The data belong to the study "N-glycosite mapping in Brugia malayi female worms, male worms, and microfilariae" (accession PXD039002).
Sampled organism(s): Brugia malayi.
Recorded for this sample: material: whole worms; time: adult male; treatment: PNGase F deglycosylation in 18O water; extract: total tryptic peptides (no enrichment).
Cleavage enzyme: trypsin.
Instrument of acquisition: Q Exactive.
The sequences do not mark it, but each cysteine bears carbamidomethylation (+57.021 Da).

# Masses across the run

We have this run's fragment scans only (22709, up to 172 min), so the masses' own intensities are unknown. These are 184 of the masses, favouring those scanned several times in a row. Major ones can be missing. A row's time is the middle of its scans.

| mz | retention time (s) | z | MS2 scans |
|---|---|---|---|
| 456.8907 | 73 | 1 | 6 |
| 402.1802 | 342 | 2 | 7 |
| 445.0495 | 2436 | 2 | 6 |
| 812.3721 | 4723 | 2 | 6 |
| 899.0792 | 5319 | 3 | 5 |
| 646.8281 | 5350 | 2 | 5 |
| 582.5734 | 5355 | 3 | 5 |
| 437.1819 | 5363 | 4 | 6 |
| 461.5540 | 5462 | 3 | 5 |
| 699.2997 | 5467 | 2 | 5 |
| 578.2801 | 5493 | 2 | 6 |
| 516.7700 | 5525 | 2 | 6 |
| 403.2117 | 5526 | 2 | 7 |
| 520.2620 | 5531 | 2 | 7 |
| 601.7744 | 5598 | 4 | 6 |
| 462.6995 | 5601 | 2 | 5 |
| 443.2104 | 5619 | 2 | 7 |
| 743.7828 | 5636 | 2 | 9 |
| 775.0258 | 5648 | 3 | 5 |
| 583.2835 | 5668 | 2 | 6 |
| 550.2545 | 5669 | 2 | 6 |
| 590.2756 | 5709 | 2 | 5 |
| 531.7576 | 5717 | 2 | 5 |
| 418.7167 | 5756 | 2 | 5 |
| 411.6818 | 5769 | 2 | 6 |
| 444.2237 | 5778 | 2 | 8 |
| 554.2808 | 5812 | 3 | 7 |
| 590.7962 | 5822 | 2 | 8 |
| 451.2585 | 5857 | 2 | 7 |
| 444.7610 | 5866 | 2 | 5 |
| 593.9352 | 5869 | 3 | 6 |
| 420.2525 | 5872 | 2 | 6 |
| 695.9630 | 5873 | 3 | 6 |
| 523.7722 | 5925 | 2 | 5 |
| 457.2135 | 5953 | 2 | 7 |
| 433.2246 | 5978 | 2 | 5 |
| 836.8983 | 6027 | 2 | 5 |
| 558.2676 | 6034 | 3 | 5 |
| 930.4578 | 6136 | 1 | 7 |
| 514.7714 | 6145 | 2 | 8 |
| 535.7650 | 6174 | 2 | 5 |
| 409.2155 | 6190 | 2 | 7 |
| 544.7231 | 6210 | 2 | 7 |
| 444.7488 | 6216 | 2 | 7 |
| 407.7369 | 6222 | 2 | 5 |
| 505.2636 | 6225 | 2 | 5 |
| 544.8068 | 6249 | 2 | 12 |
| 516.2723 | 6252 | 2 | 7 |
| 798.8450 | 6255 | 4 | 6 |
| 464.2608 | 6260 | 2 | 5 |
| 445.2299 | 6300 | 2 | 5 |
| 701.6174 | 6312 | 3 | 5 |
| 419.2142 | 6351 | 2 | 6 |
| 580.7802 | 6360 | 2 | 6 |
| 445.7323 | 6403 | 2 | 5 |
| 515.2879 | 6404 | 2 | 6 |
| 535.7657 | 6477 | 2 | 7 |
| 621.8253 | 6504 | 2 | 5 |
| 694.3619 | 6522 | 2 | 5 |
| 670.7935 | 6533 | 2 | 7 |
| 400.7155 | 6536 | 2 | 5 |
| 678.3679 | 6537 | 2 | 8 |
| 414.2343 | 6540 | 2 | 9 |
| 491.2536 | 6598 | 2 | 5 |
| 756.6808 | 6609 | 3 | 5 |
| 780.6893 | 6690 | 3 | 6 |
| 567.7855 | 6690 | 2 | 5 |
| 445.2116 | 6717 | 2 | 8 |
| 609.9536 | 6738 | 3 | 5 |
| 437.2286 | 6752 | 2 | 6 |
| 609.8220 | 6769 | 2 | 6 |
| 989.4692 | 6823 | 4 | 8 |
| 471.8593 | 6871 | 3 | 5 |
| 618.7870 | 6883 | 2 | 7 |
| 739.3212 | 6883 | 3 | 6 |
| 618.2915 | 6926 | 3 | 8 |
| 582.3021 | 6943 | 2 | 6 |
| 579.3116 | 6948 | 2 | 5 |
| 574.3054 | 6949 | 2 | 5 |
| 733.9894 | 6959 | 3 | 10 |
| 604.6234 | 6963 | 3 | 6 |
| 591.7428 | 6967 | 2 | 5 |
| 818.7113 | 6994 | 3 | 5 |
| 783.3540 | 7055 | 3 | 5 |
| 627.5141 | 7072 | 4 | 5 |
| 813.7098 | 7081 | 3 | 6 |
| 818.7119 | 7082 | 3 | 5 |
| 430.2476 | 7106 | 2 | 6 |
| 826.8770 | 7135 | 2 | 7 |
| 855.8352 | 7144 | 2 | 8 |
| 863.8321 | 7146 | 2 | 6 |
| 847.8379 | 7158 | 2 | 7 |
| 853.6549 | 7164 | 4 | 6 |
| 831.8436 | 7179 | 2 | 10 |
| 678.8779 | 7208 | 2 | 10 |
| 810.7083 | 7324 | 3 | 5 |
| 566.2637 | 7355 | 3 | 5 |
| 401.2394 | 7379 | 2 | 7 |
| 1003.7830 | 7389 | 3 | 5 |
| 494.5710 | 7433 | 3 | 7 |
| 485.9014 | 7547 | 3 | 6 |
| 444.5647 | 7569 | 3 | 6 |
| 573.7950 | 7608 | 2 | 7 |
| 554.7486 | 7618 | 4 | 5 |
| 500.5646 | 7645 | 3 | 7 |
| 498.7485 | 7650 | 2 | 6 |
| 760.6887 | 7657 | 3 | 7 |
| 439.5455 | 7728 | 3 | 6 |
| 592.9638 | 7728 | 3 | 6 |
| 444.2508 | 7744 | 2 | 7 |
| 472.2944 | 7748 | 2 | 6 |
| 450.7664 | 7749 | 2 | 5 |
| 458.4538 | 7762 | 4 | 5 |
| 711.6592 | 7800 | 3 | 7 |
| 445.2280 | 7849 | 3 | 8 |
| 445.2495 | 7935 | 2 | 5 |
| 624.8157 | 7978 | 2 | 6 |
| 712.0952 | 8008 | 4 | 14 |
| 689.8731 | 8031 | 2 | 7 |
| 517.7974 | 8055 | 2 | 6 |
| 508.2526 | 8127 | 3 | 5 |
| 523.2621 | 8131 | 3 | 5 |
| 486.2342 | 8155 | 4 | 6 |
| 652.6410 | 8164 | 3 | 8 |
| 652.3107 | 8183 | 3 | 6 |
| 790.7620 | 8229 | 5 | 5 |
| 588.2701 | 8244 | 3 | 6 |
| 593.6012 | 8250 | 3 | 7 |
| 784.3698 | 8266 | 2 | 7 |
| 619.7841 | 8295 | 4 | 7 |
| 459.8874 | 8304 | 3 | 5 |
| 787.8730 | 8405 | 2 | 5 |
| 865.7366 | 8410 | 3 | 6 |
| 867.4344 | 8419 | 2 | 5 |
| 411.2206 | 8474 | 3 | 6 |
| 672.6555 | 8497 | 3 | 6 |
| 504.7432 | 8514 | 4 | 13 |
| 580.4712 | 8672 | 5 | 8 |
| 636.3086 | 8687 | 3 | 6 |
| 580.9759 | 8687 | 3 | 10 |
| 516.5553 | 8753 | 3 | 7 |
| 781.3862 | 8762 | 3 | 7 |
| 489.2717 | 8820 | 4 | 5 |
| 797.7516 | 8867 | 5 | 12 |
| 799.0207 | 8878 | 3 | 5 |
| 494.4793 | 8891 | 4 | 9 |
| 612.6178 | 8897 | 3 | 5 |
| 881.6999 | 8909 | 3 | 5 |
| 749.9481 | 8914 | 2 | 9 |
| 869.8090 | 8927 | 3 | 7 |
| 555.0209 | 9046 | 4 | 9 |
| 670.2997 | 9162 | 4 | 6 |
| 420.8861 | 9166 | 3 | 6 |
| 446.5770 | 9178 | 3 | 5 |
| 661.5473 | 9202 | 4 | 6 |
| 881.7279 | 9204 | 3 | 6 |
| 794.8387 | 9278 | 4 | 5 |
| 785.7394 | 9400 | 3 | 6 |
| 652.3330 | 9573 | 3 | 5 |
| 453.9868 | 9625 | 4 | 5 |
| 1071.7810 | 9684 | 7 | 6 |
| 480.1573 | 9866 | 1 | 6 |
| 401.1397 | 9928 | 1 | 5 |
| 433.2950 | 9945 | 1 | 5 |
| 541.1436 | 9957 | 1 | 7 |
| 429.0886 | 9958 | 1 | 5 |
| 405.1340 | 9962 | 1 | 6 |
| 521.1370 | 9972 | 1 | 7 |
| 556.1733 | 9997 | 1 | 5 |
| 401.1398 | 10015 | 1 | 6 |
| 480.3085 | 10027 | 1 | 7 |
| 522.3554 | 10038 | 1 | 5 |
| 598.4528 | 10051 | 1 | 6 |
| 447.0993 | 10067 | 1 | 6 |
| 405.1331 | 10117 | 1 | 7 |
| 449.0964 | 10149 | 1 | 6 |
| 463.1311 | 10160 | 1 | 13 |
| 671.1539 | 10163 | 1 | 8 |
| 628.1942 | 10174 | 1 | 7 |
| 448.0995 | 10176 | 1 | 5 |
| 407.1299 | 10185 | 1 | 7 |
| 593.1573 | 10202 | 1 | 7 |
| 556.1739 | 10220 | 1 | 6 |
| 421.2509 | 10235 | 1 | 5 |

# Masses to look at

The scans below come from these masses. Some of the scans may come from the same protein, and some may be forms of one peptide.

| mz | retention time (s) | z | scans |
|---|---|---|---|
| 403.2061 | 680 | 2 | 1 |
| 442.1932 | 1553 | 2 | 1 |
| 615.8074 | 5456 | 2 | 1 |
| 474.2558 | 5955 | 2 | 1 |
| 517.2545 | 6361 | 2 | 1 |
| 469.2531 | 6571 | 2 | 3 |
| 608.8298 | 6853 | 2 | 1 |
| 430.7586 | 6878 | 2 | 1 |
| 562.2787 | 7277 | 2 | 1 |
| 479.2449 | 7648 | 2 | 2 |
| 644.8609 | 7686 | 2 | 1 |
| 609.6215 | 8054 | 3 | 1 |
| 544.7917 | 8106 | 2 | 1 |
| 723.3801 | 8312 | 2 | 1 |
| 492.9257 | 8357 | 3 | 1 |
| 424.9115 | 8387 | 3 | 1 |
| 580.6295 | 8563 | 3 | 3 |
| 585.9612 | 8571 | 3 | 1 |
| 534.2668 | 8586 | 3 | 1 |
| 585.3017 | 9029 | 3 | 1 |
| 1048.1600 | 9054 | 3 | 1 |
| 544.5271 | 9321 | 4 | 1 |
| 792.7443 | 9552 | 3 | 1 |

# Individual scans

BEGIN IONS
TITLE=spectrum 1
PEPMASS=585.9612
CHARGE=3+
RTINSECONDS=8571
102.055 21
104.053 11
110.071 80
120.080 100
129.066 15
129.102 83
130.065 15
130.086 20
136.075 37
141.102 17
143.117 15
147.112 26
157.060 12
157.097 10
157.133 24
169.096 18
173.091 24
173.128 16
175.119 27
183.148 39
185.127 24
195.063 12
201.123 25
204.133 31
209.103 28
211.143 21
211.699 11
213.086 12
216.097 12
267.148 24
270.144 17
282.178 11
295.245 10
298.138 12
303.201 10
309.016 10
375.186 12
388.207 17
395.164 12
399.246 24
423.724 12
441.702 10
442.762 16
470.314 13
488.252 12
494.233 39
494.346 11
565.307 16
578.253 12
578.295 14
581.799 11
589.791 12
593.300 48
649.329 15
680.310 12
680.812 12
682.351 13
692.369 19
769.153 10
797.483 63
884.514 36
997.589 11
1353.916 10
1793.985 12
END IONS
ID: HAGEVVVTAENAAGM[+15.9949]VGK
Confidence: firm
Fragment annotation:
102.055	E immonium
104.053	M immonium
110.071	H immonium
129.102	y1-H2O+
130.086	y1-NH3+
147.112	y1+
204.133	y2+
209.103	b2+
303.201	y3+
388.207	b8-H2O++
395.164	b4+
423.724	b9-H2O++
488.252	b10-H2O++
494.233	b5+
565.307	a6+
578.295	y6+
589.791	b12++
593.300	b6+
649.329	y7+
692.369	b7+

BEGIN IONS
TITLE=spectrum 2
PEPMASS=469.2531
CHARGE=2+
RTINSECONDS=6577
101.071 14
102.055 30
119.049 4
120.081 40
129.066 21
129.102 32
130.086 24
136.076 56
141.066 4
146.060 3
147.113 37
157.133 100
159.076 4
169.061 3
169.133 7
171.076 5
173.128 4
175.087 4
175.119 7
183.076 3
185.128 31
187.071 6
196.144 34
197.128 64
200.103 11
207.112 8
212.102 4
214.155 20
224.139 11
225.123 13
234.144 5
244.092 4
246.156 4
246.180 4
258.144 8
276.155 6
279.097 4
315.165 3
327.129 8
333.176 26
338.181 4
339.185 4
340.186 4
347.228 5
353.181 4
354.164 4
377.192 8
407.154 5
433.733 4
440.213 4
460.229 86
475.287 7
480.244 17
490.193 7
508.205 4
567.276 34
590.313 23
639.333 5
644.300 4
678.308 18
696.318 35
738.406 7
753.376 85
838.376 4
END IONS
ID: ALYDQTVK
Confidence: firm
Fragment annotation:
101.071	Q immonium
129.102	y1-H2O+
130.086	y1-NH3+
136.076	Y immonium
147.113	y1+
157.133	a2+
185.128	b2+
246.180	y2+
347.228	y3+
377.192	y6++
407.154	YDQ internal
433.733	y7++
475.287	y4+
508.205	YDQT internal
590.313	y5+
753.376	y6+
Further peaks fit a co-eluting peptide: QIESFGEK (2+), giving y2+ 276.155, y3+ 333.176, y4+ 480.244, y5+ 567.276, y6+ 696.318

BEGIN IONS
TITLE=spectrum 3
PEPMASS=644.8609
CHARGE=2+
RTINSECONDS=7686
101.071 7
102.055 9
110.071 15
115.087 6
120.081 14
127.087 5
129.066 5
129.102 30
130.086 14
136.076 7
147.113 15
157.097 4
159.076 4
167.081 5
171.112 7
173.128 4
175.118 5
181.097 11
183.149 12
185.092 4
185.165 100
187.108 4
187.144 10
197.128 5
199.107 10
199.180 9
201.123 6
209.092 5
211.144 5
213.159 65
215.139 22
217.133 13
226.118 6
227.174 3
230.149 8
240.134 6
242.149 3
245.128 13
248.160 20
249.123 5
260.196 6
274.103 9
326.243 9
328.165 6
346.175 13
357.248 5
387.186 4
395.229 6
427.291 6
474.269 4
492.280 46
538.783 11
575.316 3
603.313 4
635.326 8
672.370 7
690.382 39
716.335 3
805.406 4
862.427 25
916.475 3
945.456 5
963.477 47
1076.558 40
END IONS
ID: VIITGDPTPFTK
Confidence: firm
Fragment annotation:
120.081	F immonium
129.102	y1-H2O+
130.086	y1-NH3+
147.113	y1+
159.076	TG internal
171.112	PT-CO internal
181.097	PT-H2O internal
185.165	a2+
187.144	IT-CO internal
197.128	IT-H2O internal
199.107	PT internal
199.180	II-CO internal
213.159	b2+
215.139	IT internal
217.133	PF-CO internal
227.174	II internal
230.149	y2-H2O+
245.128	PF internal
248.160	y2+
249.123	FT internal
274.103	TGD internal
326.243	b3+
328.165	TPF-H2O internal
346.175	TPF internal
387.186	ITGD internal
395.229	y3+
427.291	b4+
474.269	y4-H2O+
492.280	y4+
538.783	y10++
575.316	y5-H2O+
672.370	y6-H2O+
690.382	y6+
805.406	y7+
862.427	y8+
945.456	y9-H2O+
963.477	y9+
1076.558	y10+

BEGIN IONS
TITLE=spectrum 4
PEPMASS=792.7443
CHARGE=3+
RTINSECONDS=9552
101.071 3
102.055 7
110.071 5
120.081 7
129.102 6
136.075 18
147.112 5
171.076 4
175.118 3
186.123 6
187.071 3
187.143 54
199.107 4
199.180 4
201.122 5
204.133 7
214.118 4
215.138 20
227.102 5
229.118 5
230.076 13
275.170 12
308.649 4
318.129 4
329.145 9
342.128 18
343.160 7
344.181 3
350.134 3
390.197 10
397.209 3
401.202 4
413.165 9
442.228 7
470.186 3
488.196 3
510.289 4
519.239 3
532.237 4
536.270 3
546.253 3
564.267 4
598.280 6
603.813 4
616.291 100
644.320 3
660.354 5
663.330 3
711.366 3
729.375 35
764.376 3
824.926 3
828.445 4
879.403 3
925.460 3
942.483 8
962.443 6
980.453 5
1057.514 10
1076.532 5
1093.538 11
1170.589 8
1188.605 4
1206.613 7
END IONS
ID: TIEGYVTSELIIDNVIPEDAGK
Confidence: firm
Fragment annotation:
102.055	E immonium
129.102	y1-H2O+
136.075	Y immonium
147.112	y1+
186.123	y2-H2O+
187.071	EG internal
187.143	a2+
199.107	PE-CO internal
201.122	VT internal
204.133	y2+
214.118	NV internal
215.138	b2+
227.102	PE internal
229.118	ID internal
230.076	DN internal
275.170	y3+
308.649	y6++
318.129	TSE internal
329.145	DNV internal
342.128	PED internal
343.160	IDN internal
344.181	b3+
350.134	EGY internal
390.197	y4+
401.202	b4+
413.165	PEDA internal
442.228	IDNV internal
470.186	PEDAG internal
519.239	y5+
536.270	a5+
546.253	b5-H2O+
564.267	b5+
598.280	y6-H2O+
616.291	y6+
663.330	b6+
711.366	y7-H2O+
729.375	y7+
764.376	b7+
828.445	y8+
925.460	y9-NH3+
942.483	y9+
962.443	b9-H2O+
980.453	b9+
1057.514	y10+
1093.538	b10+
1170.589	y11+
1188.605	b11-H2O+
1206.613	b11+

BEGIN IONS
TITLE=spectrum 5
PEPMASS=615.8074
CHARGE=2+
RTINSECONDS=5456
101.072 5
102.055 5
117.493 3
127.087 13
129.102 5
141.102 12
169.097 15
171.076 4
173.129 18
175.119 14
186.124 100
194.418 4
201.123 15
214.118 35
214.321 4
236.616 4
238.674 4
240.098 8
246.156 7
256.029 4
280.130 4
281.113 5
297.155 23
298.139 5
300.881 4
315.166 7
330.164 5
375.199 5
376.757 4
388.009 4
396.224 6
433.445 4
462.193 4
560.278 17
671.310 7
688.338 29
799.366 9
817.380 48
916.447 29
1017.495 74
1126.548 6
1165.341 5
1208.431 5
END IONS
ID: NVTVEQGQEAR
Confidence: firm
Fragment annotation:
101.072	Q immonium
102.055	E immonium
173.129	VT-CO internal
175.119	y1+
186.124	a2+
201.123	VT internal
214.118	b2+
246.156	y2+
297.155	b3-H2O+
298.139	b3-NH3+
315.166	b3+
330.164	TVE internal
375.199	y3+
396.224	b4-H2O+
560.278	y5+
671.310	y6-NH3+
688.338	y6+
799.366	y7-H2O+
817.380	y7+
916.447	y8+
1017.495	y9+

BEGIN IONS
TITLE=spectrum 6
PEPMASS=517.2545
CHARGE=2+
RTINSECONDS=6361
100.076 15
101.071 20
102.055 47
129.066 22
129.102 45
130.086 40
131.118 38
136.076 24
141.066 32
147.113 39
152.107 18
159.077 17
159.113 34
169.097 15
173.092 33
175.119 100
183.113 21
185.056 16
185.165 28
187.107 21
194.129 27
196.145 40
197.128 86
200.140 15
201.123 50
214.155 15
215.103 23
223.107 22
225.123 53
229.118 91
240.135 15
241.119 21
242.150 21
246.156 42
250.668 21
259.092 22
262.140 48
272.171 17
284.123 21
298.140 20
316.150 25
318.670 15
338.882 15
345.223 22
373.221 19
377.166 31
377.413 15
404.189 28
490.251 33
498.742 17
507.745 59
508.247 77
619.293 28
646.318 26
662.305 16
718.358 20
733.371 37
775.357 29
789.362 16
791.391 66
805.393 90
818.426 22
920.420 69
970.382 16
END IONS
ID: IDSVELDDK
Confidence: firm
Fragment annotation:
102.055	E immonium
129.102	y1-H2O+
130.086	y1-NH3+
147.113	y1+
201.123	a2+
229.118	b2+
262.140	y2+
298.140	b3-H2O+
316.150	b3+
377.166	y3+
490.251	y4+
508.247	parent-H2O++
619.293	y5+
718.358	y6+
805.393	y7+
920.420	y8+

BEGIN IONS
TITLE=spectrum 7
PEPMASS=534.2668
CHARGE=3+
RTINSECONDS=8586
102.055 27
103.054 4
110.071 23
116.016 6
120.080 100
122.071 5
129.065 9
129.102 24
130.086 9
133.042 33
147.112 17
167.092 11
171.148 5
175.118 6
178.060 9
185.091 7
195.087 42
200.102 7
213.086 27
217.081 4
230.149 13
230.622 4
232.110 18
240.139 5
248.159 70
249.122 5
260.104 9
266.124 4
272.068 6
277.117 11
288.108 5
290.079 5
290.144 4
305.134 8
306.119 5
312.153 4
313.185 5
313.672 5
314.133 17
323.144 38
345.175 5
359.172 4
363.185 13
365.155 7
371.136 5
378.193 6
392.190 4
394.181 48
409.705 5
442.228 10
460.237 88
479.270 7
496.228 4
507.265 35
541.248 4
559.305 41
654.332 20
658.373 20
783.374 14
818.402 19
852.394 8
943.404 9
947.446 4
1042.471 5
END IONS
ID: GHQAIFECVVPDTK
Confidence: firm
Fragment annotation:
102.055	E immonium
110.071	H immonium
120.080	F immonium
129.102	y1-H2O+
130.086	y1-NH3+
133.042	C(cam) immonium
147.112	y1+
167.092	a2+
185.091	PD-CO internal
195.087	b2+
200.102	QA internal
213.086	PD internal
217.081	DT internal
230.149	y2-H2O+
230.622	y4++
232.110	CV-CO internal
248.159	y2+
249.122	FE-CO internal
260.104	CV internal
266.124	HQ internal
272.068	EC-H2O internal
277.117	FE internal
290.079	EC internal
305.134	b3-H2O+
306.119	b3-NH3+
312.153	VPD internal
313.185	QAI internal
314.133	PDT internal
323.144	b3+
345.175	y3-H2O+
359.172	CVV internal
363.185	y3+
392.190	b7++
394.181	b4+
409.705	y7++
442.228	y4-H2O+
460.237	y4+
479.270	a5+
507.265	b5+
559.305	y5+
654.332	b6+
658.373	y6+
783.374	b7+
818.402	y7+
943.404	b8+
947.446	y8+
1042.471	b9+

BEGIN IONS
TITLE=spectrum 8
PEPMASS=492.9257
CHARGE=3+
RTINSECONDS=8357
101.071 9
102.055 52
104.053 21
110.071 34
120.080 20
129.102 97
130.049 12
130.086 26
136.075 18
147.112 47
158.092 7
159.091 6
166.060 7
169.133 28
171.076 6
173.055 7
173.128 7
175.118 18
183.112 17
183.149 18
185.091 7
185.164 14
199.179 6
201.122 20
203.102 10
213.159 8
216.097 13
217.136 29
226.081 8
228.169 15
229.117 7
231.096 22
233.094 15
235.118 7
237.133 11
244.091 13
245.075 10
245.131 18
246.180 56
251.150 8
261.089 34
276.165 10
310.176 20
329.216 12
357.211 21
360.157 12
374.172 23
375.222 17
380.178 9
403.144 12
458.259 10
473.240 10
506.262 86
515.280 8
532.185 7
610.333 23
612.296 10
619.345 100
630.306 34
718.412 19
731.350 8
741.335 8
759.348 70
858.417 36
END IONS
ID: KVTEGDEVIMEVK
Confidence: firm
Fragment annotation:
102.055	E immonium
104.053	M immonium
129.102	y1-H2O+
130.086	y1-NH3+
147.112	y1+
173.055	GD internal
173.128	VT-CO internal
183.112	VT-H2O internal
185.164	VI-CO internal
201.122	VT internal
203.102	TE-CO internal
213.159	VI internal
217.136	IM-CO internal
228.169	b2+
229.117	EV internal
231.096	TE internal
233.094	ME-CO internal
245.075	DE internal
245.131	IM internal
246.180	y2+
261.089	ME internal
310.176	y5++
329.216	b3+
357.211	y3-H2O+
360.157	MEV internal
374.172	IME internal
375.222	y3+
380.178	b7++
403.144	TEGD internal
458.259	b4+
473.240	EVIM internal
506.262	y4+
515.280	b5+
612.296	b6-H2O+
619.345	y5+
630.306	b6+
718.412	y6+
731.350	a7+
741.335	b7-H2O+
759.348	b7+
858.417	b8+

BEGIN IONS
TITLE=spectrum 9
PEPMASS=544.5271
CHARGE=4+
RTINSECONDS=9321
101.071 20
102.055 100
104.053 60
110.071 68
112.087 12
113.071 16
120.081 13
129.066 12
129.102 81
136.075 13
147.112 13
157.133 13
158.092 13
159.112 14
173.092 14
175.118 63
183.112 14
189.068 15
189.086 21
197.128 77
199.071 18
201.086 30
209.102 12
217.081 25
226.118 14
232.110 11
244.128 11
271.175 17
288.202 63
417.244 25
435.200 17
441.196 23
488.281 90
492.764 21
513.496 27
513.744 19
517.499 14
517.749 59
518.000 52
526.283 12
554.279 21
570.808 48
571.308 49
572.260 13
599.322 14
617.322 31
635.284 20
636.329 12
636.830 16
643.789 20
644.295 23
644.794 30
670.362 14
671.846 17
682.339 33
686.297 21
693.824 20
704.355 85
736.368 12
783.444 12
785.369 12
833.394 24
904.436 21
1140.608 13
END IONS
ID: KYHAVAINSVGMAESEAEIR
Confidence: firm
Fragment annotation:
102.055	E immonium
104.053	M immonium
110.071	H immonium
112.087	R-NH3 immonium
136.075	Y immonium
158.092	y1-NH3+
173.092	AE-CO internal
175.118	y1+
189.068	GM internal
189.086	ES-CO internal
199.071	ES-H2O internal
201.086	AE internal
209.102	HA internal
217.081	ES internal
226.118	SVG-H2O internal
244.128	SVG internal
271.175	y2-NH3+
288.202	y2+
417.244	y3+
488.281	y4+
492.764	b9++
570.808	b11++
571.308	b11++ 13C
599.322	b5+
617.322	y5+
636.329	b12++
636.830	b12++ 13C
670.362	b6+
671.846	b13++
704.355	y6+
736.368	b14++
783.444	b7+
833.394	y7+
904.436	y8+
1140.608	b11+

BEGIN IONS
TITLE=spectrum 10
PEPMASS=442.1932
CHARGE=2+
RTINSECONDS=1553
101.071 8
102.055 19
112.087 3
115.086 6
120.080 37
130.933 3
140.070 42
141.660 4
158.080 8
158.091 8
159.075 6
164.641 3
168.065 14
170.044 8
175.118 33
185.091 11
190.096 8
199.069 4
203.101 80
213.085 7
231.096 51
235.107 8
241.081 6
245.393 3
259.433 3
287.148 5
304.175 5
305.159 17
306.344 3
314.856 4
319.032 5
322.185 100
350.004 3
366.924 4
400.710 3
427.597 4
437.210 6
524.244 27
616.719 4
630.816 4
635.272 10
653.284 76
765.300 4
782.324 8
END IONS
ID: TEESDFR
Confidence: firm
Fragment annotation:
102.055	E immonium
112.087	R-NH3 immonium
120.080	F immonium
158.091	y1-NH3+
175.118	y1+
203.101	a2+
213.085	b2-H2O+
231.096	b2+
304.175	y2-H2O+
305.159	y2-NH3+
322.185	y2+
437.210	y3+
524.244	y4+
635.272	y5-H2O+
653.284	y5+
765.300	y6-NH3+
782.324	y6+

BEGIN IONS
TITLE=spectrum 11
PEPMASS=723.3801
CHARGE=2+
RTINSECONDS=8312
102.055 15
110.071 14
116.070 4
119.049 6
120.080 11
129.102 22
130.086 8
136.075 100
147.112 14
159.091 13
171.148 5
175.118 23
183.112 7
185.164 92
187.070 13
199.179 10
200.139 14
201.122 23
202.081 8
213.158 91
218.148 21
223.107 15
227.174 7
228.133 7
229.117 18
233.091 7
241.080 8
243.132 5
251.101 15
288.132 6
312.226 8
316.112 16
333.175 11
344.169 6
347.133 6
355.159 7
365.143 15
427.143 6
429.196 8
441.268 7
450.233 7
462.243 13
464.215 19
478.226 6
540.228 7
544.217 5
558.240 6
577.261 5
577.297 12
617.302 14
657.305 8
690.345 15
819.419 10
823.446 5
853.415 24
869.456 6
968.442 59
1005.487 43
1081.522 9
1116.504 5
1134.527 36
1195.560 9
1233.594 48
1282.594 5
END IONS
ID: LVVEGEELIMDAK
Confidence: firm
Fragment annotation:
102.055	E immonium
129.102	y1-H2O+
130.086	y1-NH3+
147.112	y1+
185.164	a2+
187.070	EG internal
199.179	LI-CO internal
200.139	y2-H2O+
201.122	y2-NH3+
213.158	b2+
218.148	y2+
227.174	LI internal
229.117	VE internal
243.132	EL internal
312.226	b3+
316.112	EGE internal
333.175	y3+
429.196	GEEL internal
441.268	b4+
464.215	y4+
577.297	y5+
617.302	y11++
819.419	y7+
869.456	b8+
1005.487	y9+
1134.527	y10+
1233.594	y11+

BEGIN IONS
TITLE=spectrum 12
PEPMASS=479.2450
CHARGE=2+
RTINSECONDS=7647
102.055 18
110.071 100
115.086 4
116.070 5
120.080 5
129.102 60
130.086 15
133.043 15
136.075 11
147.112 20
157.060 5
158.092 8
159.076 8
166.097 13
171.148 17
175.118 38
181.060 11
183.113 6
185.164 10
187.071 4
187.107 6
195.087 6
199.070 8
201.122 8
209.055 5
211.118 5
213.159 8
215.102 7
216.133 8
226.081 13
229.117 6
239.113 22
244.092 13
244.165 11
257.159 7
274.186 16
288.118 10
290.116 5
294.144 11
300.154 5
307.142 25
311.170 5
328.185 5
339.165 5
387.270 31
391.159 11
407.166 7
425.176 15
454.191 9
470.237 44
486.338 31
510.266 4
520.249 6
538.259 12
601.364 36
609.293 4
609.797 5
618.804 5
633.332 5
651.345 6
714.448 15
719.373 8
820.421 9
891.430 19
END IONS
ID: HTGEIICK
Confidence: firm
Fragment annotation:
102.055	E immonium
110.071	H immonium
129.102	y1-H2O+
130.086	y1-NH3+
133.043	C(cam) immonium
147.112	y1+
211.118	a2+
239.113	b2+
288.118	TGE internal
290.116	y2-NH3+
300.154	GEI internal
307.142	y2+
407.166	b4-H2O+
425.176	b4+
470.237	parent-H2O++
510.266	a5+
520.249	b5-H2O+
538.259	b5+
633.332	b6-H2O+
651.345	b6+
719.373	y6+
820.421	y7+

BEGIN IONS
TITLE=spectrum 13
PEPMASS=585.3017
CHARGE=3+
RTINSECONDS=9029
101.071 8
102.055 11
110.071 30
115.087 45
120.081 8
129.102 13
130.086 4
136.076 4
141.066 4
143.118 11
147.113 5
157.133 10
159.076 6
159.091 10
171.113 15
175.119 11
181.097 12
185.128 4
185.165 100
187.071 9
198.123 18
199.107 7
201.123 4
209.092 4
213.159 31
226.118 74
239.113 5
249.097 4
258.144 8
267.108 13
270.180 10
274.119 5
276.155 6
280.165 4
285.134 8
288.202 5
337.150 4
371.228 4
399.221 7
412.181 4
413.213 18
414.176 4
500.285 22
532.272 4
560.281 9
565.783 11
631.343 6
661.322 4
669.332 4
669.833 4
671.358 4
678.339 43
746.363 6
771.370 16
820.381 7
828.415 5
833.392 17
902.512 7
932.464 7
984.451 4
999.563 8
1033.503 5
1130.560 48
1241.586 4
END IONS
ID: VIGEPQPTVSWFHEK
Confidence: firm
Fragment annotation:
101.071	Q immonium
102.055	E immonium
110.071	H immonium
120.081	F immonium
129.102	y1-H2O+
130.086	y1-NH3+
143.118	IG-CO internal
147.113	y1+
159.076	GE-CO internal
159.091	W immonium
171.113	IG internal
181.097	PT-H2O internal
185.165	a2+
187.071	GE internal
198.123	PQ-CO internal
199.107	PT internal
201.123	TV internal
213.159	b2+
226.118	PQ internal
239.113	HE-CO internal
249.097	HE-H2O internal
258.144	y2-H2O+
267.108	HE internal
270.180	b3+
274.119	SW internal
276.155	y2+
285.134	FH internal
371.228	a4+
399.221	b4+
412.181	GEPQ internal
413.213	y3+
414.176	FHE internal
560.281	y4+
565.783	y9++
669.332	y11-H2O++
669.833	y11-H2O++ 13C
678.339	y11++
746.363	y5+
771.370	y13++
833.392	y6+
932.464	y7+
1033.503	y8+
1130.560	y9+
1241.586	y10-NH3+

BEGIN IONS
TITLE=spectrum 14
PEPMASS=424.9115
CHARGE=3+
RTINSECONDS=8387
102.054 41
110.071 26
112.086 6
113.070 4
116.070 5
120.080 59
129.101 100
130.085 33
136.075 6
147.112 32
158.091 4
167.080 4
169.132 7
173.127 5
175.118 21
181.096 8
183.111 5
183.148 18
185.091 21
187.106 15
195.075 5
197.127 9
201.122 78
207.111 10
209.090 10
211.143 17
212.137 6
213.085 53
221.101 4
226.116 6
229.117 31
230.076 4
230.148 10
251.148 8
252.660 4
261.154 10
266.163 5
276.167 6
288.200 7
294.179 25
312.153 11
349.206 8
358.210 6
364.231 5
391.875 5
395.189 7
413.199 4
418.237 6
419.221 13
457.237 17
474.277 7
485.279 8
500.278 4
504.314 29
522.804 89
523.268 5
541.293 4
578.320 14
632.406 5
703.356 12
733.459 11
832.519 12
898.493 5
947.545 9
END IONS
ID: VEPDVTKPIFK
Confidence: firm
Fragment annotation:
102.054	E immonium
120.080	F immonium
129.101	y1-H2O+
130.085	y1-NH3+
147.112	y1+
183.148	PI-CO internal
185.091	PD-CO internal
201.122	a2+
211.143	PI internal
212.137	TK-H2O internal
213.085	PD internal
229.117	b2+
230.148	TK internal
252.660	y4++
276.167	y2-H2O+
294.179	y2+
312.153	PDV internal
358.210	PIF internal
413.199	PDVT internal
474.277	y8++
504.314	y4+
522.804	y9++
541.293	PDVTK internal
578.320	y10-H2O++
632.406	y5+
733.459	y6+
832.519	y7+
947.545	y8+

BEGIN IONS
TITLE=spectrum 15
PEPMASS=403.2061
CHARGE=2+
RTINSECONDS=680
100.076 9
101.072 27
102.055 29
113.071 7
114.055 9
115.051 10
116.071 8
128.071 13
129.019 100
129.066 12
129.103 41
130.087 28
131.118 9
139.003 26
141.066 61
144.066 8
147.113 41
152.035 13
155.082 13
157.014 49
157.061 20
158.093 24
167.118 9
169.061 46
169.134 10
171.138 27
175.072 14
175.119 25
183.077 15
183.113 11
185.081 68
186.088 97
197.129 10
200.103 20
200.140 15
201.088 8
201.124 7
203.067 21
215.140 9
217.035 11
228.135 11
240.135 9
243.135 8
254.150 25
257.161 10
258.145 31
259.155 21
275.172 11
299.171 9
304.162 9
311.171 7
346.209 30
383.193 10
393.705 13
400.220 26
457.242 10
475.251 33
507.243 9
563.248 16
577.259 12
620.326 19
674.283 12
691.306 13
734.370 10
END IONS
ID: ANLTDSGK
Confidence: fair
Fragment annotation:
129.103	y1-H2O+
130.087	y1-NH3+
147.113	y1+
158.093	a2+
169.061	b2-NH3+
186.088	b2+
299.171	b3+
383.193	b4-NH3+
400.220	b4+
507.243	y5+
620.326	y6+
734.370	y7+

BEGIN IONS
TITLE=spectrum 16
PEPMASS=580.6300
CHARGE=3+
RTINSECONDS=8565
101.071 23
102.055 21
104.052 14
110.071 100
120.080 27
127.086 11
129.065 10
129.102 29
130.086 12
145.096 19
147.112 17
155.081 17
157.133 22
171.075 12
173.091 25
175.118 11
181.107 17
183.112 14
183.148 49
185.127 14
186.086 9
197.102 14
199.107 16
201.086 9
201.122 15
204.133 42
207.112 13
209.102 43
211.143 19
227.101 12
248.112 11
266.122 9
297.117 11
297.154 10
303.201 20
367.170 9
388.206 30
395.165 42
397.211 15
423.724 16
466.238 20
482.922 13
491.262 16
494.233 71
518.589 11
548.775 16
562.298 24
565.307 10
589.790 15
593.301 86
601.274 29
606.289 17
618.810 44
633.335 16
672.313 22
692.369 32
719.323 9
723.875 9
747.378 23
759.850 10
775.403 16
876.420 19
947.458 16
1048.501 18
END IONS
Relative to scan 1, this peptide measures about 15.99 Da lighter. Recurring here: that scan's b4+, b5+, b6+, b7+, b12++, y1+, y2+ and y3+. Shifted by that mass: that scan's y6+ to 562.298, y7+ to 633.335.
ID: HAGEVVVTAENAAGMVGK
Confidence: firm
Fragment annotation:
101.071	AG-CO internal
102.055	E immonium
104.052	M immonium
110.071	H immonium
129.065	AG internal
129.102	y1-H2O+
130.086	y1-NH3+
145.096	TA-CO internal
147.112	y1+
155.081	TA-H2O internal
173.091	TA internal
181.107	a2+
183.112	VT-H2O internal
186.086	NA internal
201.086	AE internal
201.122	VT internal
204.133	y2+
209.102	b2+
248.112	b3-H2O+
266.122	b3+
297.154	b6++
303.201	y3+
367.170	a4+
388.206	b8-H2O++
395.165	b4+
397.211	b8++
423.724	b9-H2O++
466.238	a5+
491.262	y5+
494.233	b5+
562.298	y6+
565.307	a6+
589.790	b12++
593.301	b6+
633.335	y7+
692.369	b7+
747.378	y8+
775.403	b8-H2O+
876.420	y9+
947.458	y10+
1048.501	y11+

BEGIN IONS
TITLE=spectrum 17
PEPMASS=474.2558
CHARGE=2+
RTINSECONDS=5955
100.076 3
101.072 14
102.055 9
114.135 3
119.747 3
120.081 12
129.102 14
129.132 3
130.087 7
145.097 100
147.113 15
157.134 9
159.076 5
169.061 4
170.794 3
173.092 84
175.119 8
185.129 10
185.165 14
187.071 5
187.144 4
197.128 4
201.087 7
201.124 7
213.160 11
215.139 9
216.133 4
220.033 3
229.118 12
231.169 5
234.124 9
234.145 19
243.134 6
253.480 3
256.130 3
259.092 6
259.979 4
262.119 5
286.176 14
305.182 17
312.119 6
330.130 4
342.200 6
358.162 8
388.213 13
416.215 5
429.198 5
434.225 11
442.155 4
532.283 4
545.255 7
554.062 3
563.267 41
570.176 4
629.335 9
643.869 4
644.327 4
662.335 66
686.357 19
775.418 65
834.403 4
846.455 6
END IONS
ID: TAIVEEASK
Confidence: firm
Fragment annotation:
102.055	E immonium
129.102	y1-H2O+
130.087	y1-NH3+
145.097	a2+
147.113	y1+
157.134	AI-CO internal
159.076	AS internal
173.092	b2+
185.129	AI internal
185.165	IV-CO internal
201.087	EA internal
201.124	VE-CO internal
213.160	IV internal
216.133	y2-H2O+
229.118	VE internal
234.145	y2+
259.092	EE internal
286.176	b3+
305.182	y3+
312.119	EEA-H2O internal
330.130	EEA internal
342.200	IVE internal
358.162	VEE internal
388.213	y7++
416.215	y4-H2O+
429.198	VEEA internal
434.225	y4+
545.255	y5-H2O+
563.267	y5+
644.327	y6-H2O+
662.335	y6+
775.418	y7+
846.455	y8+

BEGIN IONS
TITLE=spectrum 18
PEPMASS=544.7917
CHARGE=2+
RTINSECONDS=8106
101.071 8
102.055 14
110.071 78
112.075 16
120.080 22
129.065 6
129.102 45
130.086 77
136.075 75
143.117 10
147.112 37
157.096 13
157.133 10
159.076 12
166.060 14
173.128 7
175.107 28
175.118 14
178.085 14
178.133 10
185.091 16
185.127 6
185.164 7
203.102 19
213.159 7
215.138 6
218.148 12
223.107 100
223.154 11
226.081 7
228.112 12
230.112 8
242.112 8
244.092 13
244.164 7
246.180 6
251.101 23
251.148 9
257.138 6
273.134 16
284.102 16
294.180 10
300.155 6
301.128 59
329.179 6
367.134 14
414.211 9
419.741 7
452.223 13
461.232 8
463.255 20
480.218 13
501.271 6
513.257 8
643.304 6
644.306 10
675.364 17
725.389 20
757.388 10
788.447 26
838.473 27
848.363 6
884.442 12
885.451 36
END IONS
ID: YHITINEAK
Confidence: good
Fragment annotation:
102.055	E immonium
110.071	H immonium
129.102	y1-H2O+
130.086	y1-NH3+
136.075	Y immonium
147.112	y1+
218.148	y2+
273.134	a2+
301.128	b2+
329.179	y3-H2O+
414.211	b3+
461.232	y4+
463.255	y8++
675.364	y6+
788.447	y7+

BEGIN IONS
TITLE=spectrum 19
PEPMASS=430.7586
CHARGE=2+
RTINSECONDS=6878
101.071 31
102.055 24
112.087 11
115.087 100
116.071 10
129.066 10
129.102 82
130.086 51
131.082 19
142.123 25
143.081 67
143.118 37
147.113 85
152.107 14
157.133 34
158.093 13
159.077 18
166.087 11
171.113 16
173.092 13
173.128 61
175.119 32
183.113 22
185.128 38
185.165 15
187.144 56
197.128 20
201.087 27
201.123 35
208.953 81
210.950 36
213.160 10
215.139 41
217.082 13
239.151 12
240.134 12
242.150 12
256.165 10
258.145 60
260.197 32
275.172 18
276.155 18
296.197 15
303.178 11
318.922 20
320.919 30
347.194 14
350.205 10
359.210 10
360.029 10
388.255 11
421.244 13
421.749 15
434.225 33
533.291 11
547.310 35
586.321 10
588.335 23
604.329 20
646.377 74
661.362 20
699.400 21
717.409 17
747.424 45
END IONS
ID: LTVISAEK
Confidence: firm
Fragment annotation:
102.055	E immonium
129.102	y1-H2O+
130.086	y1-NH3+
147.113	y1+
187.144	a2+
197.128	b2-H2O+
215.139	b2+
258.145	y2-H2O+
276.155	y2+
296.197	b3-H2O+
347.194	y3+
421.749	parent-H2O++
434.225	y4+
547.310	y5+
646.377	y6+
747.424	y7+

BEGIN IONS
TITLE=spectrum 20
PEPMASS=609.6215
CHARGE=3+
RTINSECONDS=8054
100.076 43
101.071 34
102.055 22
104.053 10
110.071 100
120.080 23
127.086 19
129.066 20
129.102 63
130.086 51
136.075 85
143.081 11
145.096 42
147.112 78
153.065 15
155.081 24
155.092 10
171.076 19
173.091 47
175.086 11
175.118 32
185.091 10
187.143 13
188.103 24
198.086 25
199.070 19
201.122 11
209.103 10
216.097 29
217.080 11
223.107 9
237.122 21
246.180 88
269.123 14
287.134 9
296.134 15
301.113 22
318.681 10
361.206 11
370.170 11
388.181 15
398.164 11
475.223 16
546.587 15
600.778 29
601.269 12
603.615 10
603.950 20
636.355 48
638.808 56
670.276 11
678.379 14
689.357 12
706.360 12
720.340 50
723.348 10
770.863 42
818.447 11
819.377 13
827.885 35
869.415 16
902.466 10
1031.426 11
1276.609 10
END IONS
ID: ATNTYGTSESHAFVDVK
Confidence: firm
Fragment annotation:
102.055	E immonium
110.071	H immonium
120.080	F immonium
129.102	y1-H2O+
130.086	y1-NH3+
136.075	Y immonium
145.096	a2+
147.112	y1+
155.081	b2-H2O+
173.091	b2+
188.103	TN-CO internal
198.086	TN-H2O internal
199.070	SE-H2O internal
209.103	HA internal
216.097	TN internal
217.080	SE internal
246.180	y2+
269.123	b3-H2O+
287.134	b3+
296.134	SHA internal
361.206	y3+
370.170	b4-H2O+
388.181	b4+
603.615	parent-H2O+++
603.950	parent-NH3+++
638.808	y12++
678.379	y6+
720.340	y13++
770.863	y14++
819.377	y15-NH3++
827.885	y15++
902.466	y8+
1276.609	y12+

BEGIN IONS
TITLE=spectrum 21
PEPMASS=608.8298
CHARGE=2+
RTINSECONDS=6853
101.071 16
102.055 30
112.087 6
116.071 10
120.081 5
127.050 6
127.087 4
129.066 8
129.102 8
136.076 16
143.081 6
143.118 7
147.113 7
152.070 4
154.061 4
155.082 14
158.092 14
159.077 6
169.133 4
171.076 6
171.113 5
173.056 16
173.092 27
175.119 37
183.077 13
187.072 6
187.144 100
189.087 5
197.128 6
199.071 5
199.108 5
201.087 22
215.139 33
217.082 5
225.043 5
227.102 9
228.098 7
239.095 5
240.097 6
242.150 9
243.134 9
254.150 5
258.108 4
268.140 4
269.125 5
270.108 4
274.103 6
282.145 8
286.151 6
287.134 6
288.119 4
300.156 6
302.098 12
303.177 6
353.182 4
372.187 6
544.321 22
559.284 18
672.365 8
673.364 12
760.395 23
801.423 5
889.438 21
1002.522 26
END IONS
ID: TIIESEGAIQR
Confidence: firm
Fragment annotation:
101.071	Q immonium
102.055	E immonium
112.087	R-NH3 immonium
129.066	GA internal
158.092	y1-NH3+
159.077	EG-CO internal
175.119	y1+
187.072	EG internal
187.144	a2+
189.087	ES-CO internal
197.128	b2-H2O+
199.071	ES-H2O internal
215.139	b2+
217.082	ES internal
240.097	EGA-H2O internal
242.150	IQ internal
243.134	IE internal
258.108	EGA internal
274.103	SEG internal
286.151	y2-NH3+
303.177	y2+
372.187	y7-NH3++
544.321	y5+
673.364	y6+
760.395	y7+
889.438	y8+
1002.522	y9+

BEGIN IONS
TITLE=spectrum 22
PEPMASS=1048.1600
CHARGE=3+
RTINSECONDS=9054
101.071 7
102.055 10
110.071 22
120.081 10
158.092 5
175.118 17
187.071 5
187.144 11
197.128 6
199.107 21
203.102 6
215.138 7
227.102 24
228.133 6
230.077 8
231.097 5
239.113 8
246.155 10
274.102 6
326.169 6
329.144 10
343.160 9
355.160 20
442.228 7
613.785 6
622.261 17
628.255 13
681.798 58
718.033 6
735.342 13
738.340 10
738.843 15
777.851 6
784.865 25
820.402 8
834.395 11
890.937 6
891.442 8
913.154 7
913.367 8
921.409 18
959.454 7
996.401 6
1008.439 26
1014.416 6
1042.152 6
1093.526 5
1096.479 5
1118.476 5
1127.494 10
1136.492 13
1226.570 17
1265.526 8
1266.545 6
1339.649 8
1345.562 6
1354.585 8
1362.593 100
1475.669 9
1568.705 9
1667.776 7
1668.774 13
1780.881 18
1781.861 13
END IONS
ID: ITEEDGMHTLVLNDVLPEQSGEISCEAR
Confidence: firm
Fragment annotation:
101.071	Q immonium
102.055	E immonium
110.071	H immonium
158.092	y1-NH3+
175.118	y1+
187.071	GE internal
187.144	a2+
197.128	b2-H2O+
199.107	PE-CO internal
203.102	TE-CO internal
215.138	b2+
227.102	PE internal
228.133	LN internal
230.077	ND internal
231.097	TE internal
239.113	HT internal
246.155	y2+
274.102	SGE internal
326.169	b3-H2O+
329.144	NDV internal
343.160	LND internal
355.160	PEQ internal
442.228	VLND internal
613.785	b11++
622.261	y5+
628.255	PEQSGE internal
681.798	y12++
735.342	y6+
738.340	y13++
738.843	y13++ 13C
784.865	b14++
834.395	b15++
890.937	b16++
891.442	b16++ 13C
913.367	b8+
921.409	y8+
996.401	b9-H2O+
1008.439	y9+
1014.416	b9+
1042.152	parent-H2O+++
1118.476	y10-H2O+
1127.494	b10+
1136.492	y10+
1226.570	b11+
1265.526	y11+
1339.649	b12+
1345.562	y12-NH3+
1362.593	y12+
1475.669	y13+
1568.705	b14+
1667.776	b15+
1668.774	b15+ 13C
1780.881	b16+

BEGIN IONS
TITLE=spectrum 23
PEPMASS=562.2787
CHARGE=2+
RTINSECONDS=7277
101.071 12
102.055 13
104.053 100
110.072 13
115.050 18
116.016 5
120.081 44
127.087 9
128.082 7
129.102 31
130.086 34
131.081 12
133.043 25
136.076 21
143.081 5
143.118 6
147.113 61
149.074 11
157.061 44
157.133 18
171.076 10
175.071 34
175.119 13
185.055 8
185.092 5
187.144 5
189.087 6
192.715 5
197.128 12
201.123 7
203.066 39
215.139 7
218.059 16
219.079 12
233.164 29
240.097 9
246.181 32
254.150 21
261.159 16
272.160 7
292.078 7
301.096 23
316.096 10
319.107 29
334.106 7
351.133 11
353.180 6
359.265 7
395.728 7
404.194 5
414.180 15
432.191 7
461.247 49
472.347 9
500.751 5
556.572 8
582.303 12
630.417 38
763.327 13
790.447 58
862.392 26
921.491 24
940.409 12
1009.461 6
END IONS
ID: SDMCGTLIVK
Confidence: firm
Fragment annotation:
104.053	M immonium
129.102	y1-H2O+
130.086	y1-NH3+
133.043	C(cam) immonium
147.113	y1+
175.071	a2+
185.055	b2-H2O+
187.144	TL-CO internal
197.128	TL-H2O internal
203.066	b2+
215.139	TL internal
218.059	CG internal
246.181	y2+
254.150	GTL-H2O internal
272.160	GTL internal
292.078	MC internal
301.096	CGT-H2O internal
316.096	b3-H2O+
319.107	CGT internal
334.106	b3+
359.265	y3+
395.728	y7++
432.191	CGTL internal
461.247	y8++
472.347	y4+
630.417	y6+
790.447	y7+
921.491	y8+

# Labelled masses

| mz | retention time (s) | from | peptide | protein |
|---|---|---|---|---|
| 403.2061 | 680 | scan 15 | ANLTDSGK (uncertain) | Immunoglobulin I-set domain containing protein (A0A4E9FFJ6), if the peptide is right |
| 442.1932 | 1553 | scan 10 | TEESDFR | Immunoglobulin I-set domain containing protein (A0A4E9FFJ6) |
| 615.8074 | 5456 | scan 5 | NVTVEQGQEAR | Immunoglobulin I-set domain containing protein (A0A4E9FFJ6) |
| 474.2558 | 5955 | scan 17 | TAIVEEASK | Immunoglobulin I-set domain containing protein (A0A4E9FFJ6) |
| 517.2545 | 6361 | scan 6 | IDSVELDDK | Immunoglobulin I-set domain containing protein (A0A4E9FFJ6) |
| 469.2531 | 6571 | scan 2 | ALYDQTVK | Immunoglobulin I-set domain containing protein (A0A4E9FFJ6) |
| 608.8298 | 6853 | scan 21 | TIIESEGAIQR | Immunoglobulin I-set domain containing protein (A0A4E9FFJ6) |
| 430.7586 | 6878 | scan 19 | LTVISAEK | Immunoglobulin I-set domain containing protein (A0A4E9FFJ6) |
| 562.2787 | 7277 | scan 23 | SDMCGTLIVK | Immunoglobulin I-set domain containing protein (A0A4E9FFJ6) |
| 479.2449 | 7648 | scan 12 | HTGEIICK | Immunoglobulin I-set domain containing protein (A0A4E9FFJ6) |
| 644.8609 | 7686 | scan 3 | VIITGDPTPFTK | Immunoglobulin I-set domain containing protein (A0A4E9FFJ6) |
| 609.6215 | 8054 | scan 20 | ATNTYGTSESHAFVDVK | Immunoglobulin I-set domain containing protein (A0A4E9FFJ6) |
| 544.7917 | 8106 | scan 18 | YHITINEAK | Immunoglobulin I-set domain containing protein (A0A4E9FFJ6) |
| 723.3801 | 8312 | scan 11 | LVVEGEELIMDAK | Immunoglobulin I-set domain containing protein (A0A4E9FFJ6) |
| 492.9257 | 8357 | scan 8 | KVTEGDEVIMEVK | Immunoglobulin I-set domain containing protein (A0A4E9FFJ6) |
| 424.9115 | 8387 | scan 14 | VEPDVTKPIFK | Immunoglobulin I-set domain containing protein (A0A4E9FFJ6) |
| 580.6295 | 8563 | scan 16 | HAGEVVVTAENAAGMVGK | Immunoglobulin I-set domain containing protein (A0A4E9FFJ6) |
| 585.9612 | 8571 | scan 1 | HAGEVVVTAENAAGM[+15.9949]VGK | Immunoglobulin I-set domain containing protein (A0A4E9FFJ6) |
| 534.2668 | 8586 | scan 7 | GHQAIFECVVPDTK | Immunoglobulin I-set domain containing protein (A0A4E9FFJ6) |
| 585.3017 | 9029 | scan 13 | VIGEPQPTVSWFHEK | Immunoglobulin I-set domain containing protein (A0A4E9FFJ6) |
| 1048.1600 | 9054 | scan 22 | ITEEDGMHTLVLNDVLPEQSGEISCEAR | Immunoglobulin I-set domain containing protein (A0A4E9FFJ6) |
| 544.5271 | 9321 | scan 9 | KYHAVAINSVGMAESEAEIR | Immunoglobulin I-set domain containing protein (A0A4E9FFJ6) |
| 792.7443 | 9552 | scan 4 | TIEGYVTSELIIDNVIPEDAGK | Immunoglobulin I-set domain containing protein (A0A4E9FFJ6) |

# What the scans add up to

- Scans 1, 2, 3, 4, 5, 6, 7, 8, 9, 10, 11, 12, 13, 14, 16, 17, 18, 19, 20, 21, 22 and 23: 21 peptides of Immunoglobulin I-set domain containing protein (Bm2092, A0A4E9FFJ6). These scans cover residues 1025-1032, 1141-1151, 1240-1247, 1495-1512, 1518-1528, 1582-1617, 1770-1797, 1828-1840, 1878-1886, 1938-1949, 2175-2182, 2261-2274, 2299-2320, 2375-2409, 2511-2537 and 2555-2567 of its 7570 residues. Scan 15 may belong here too.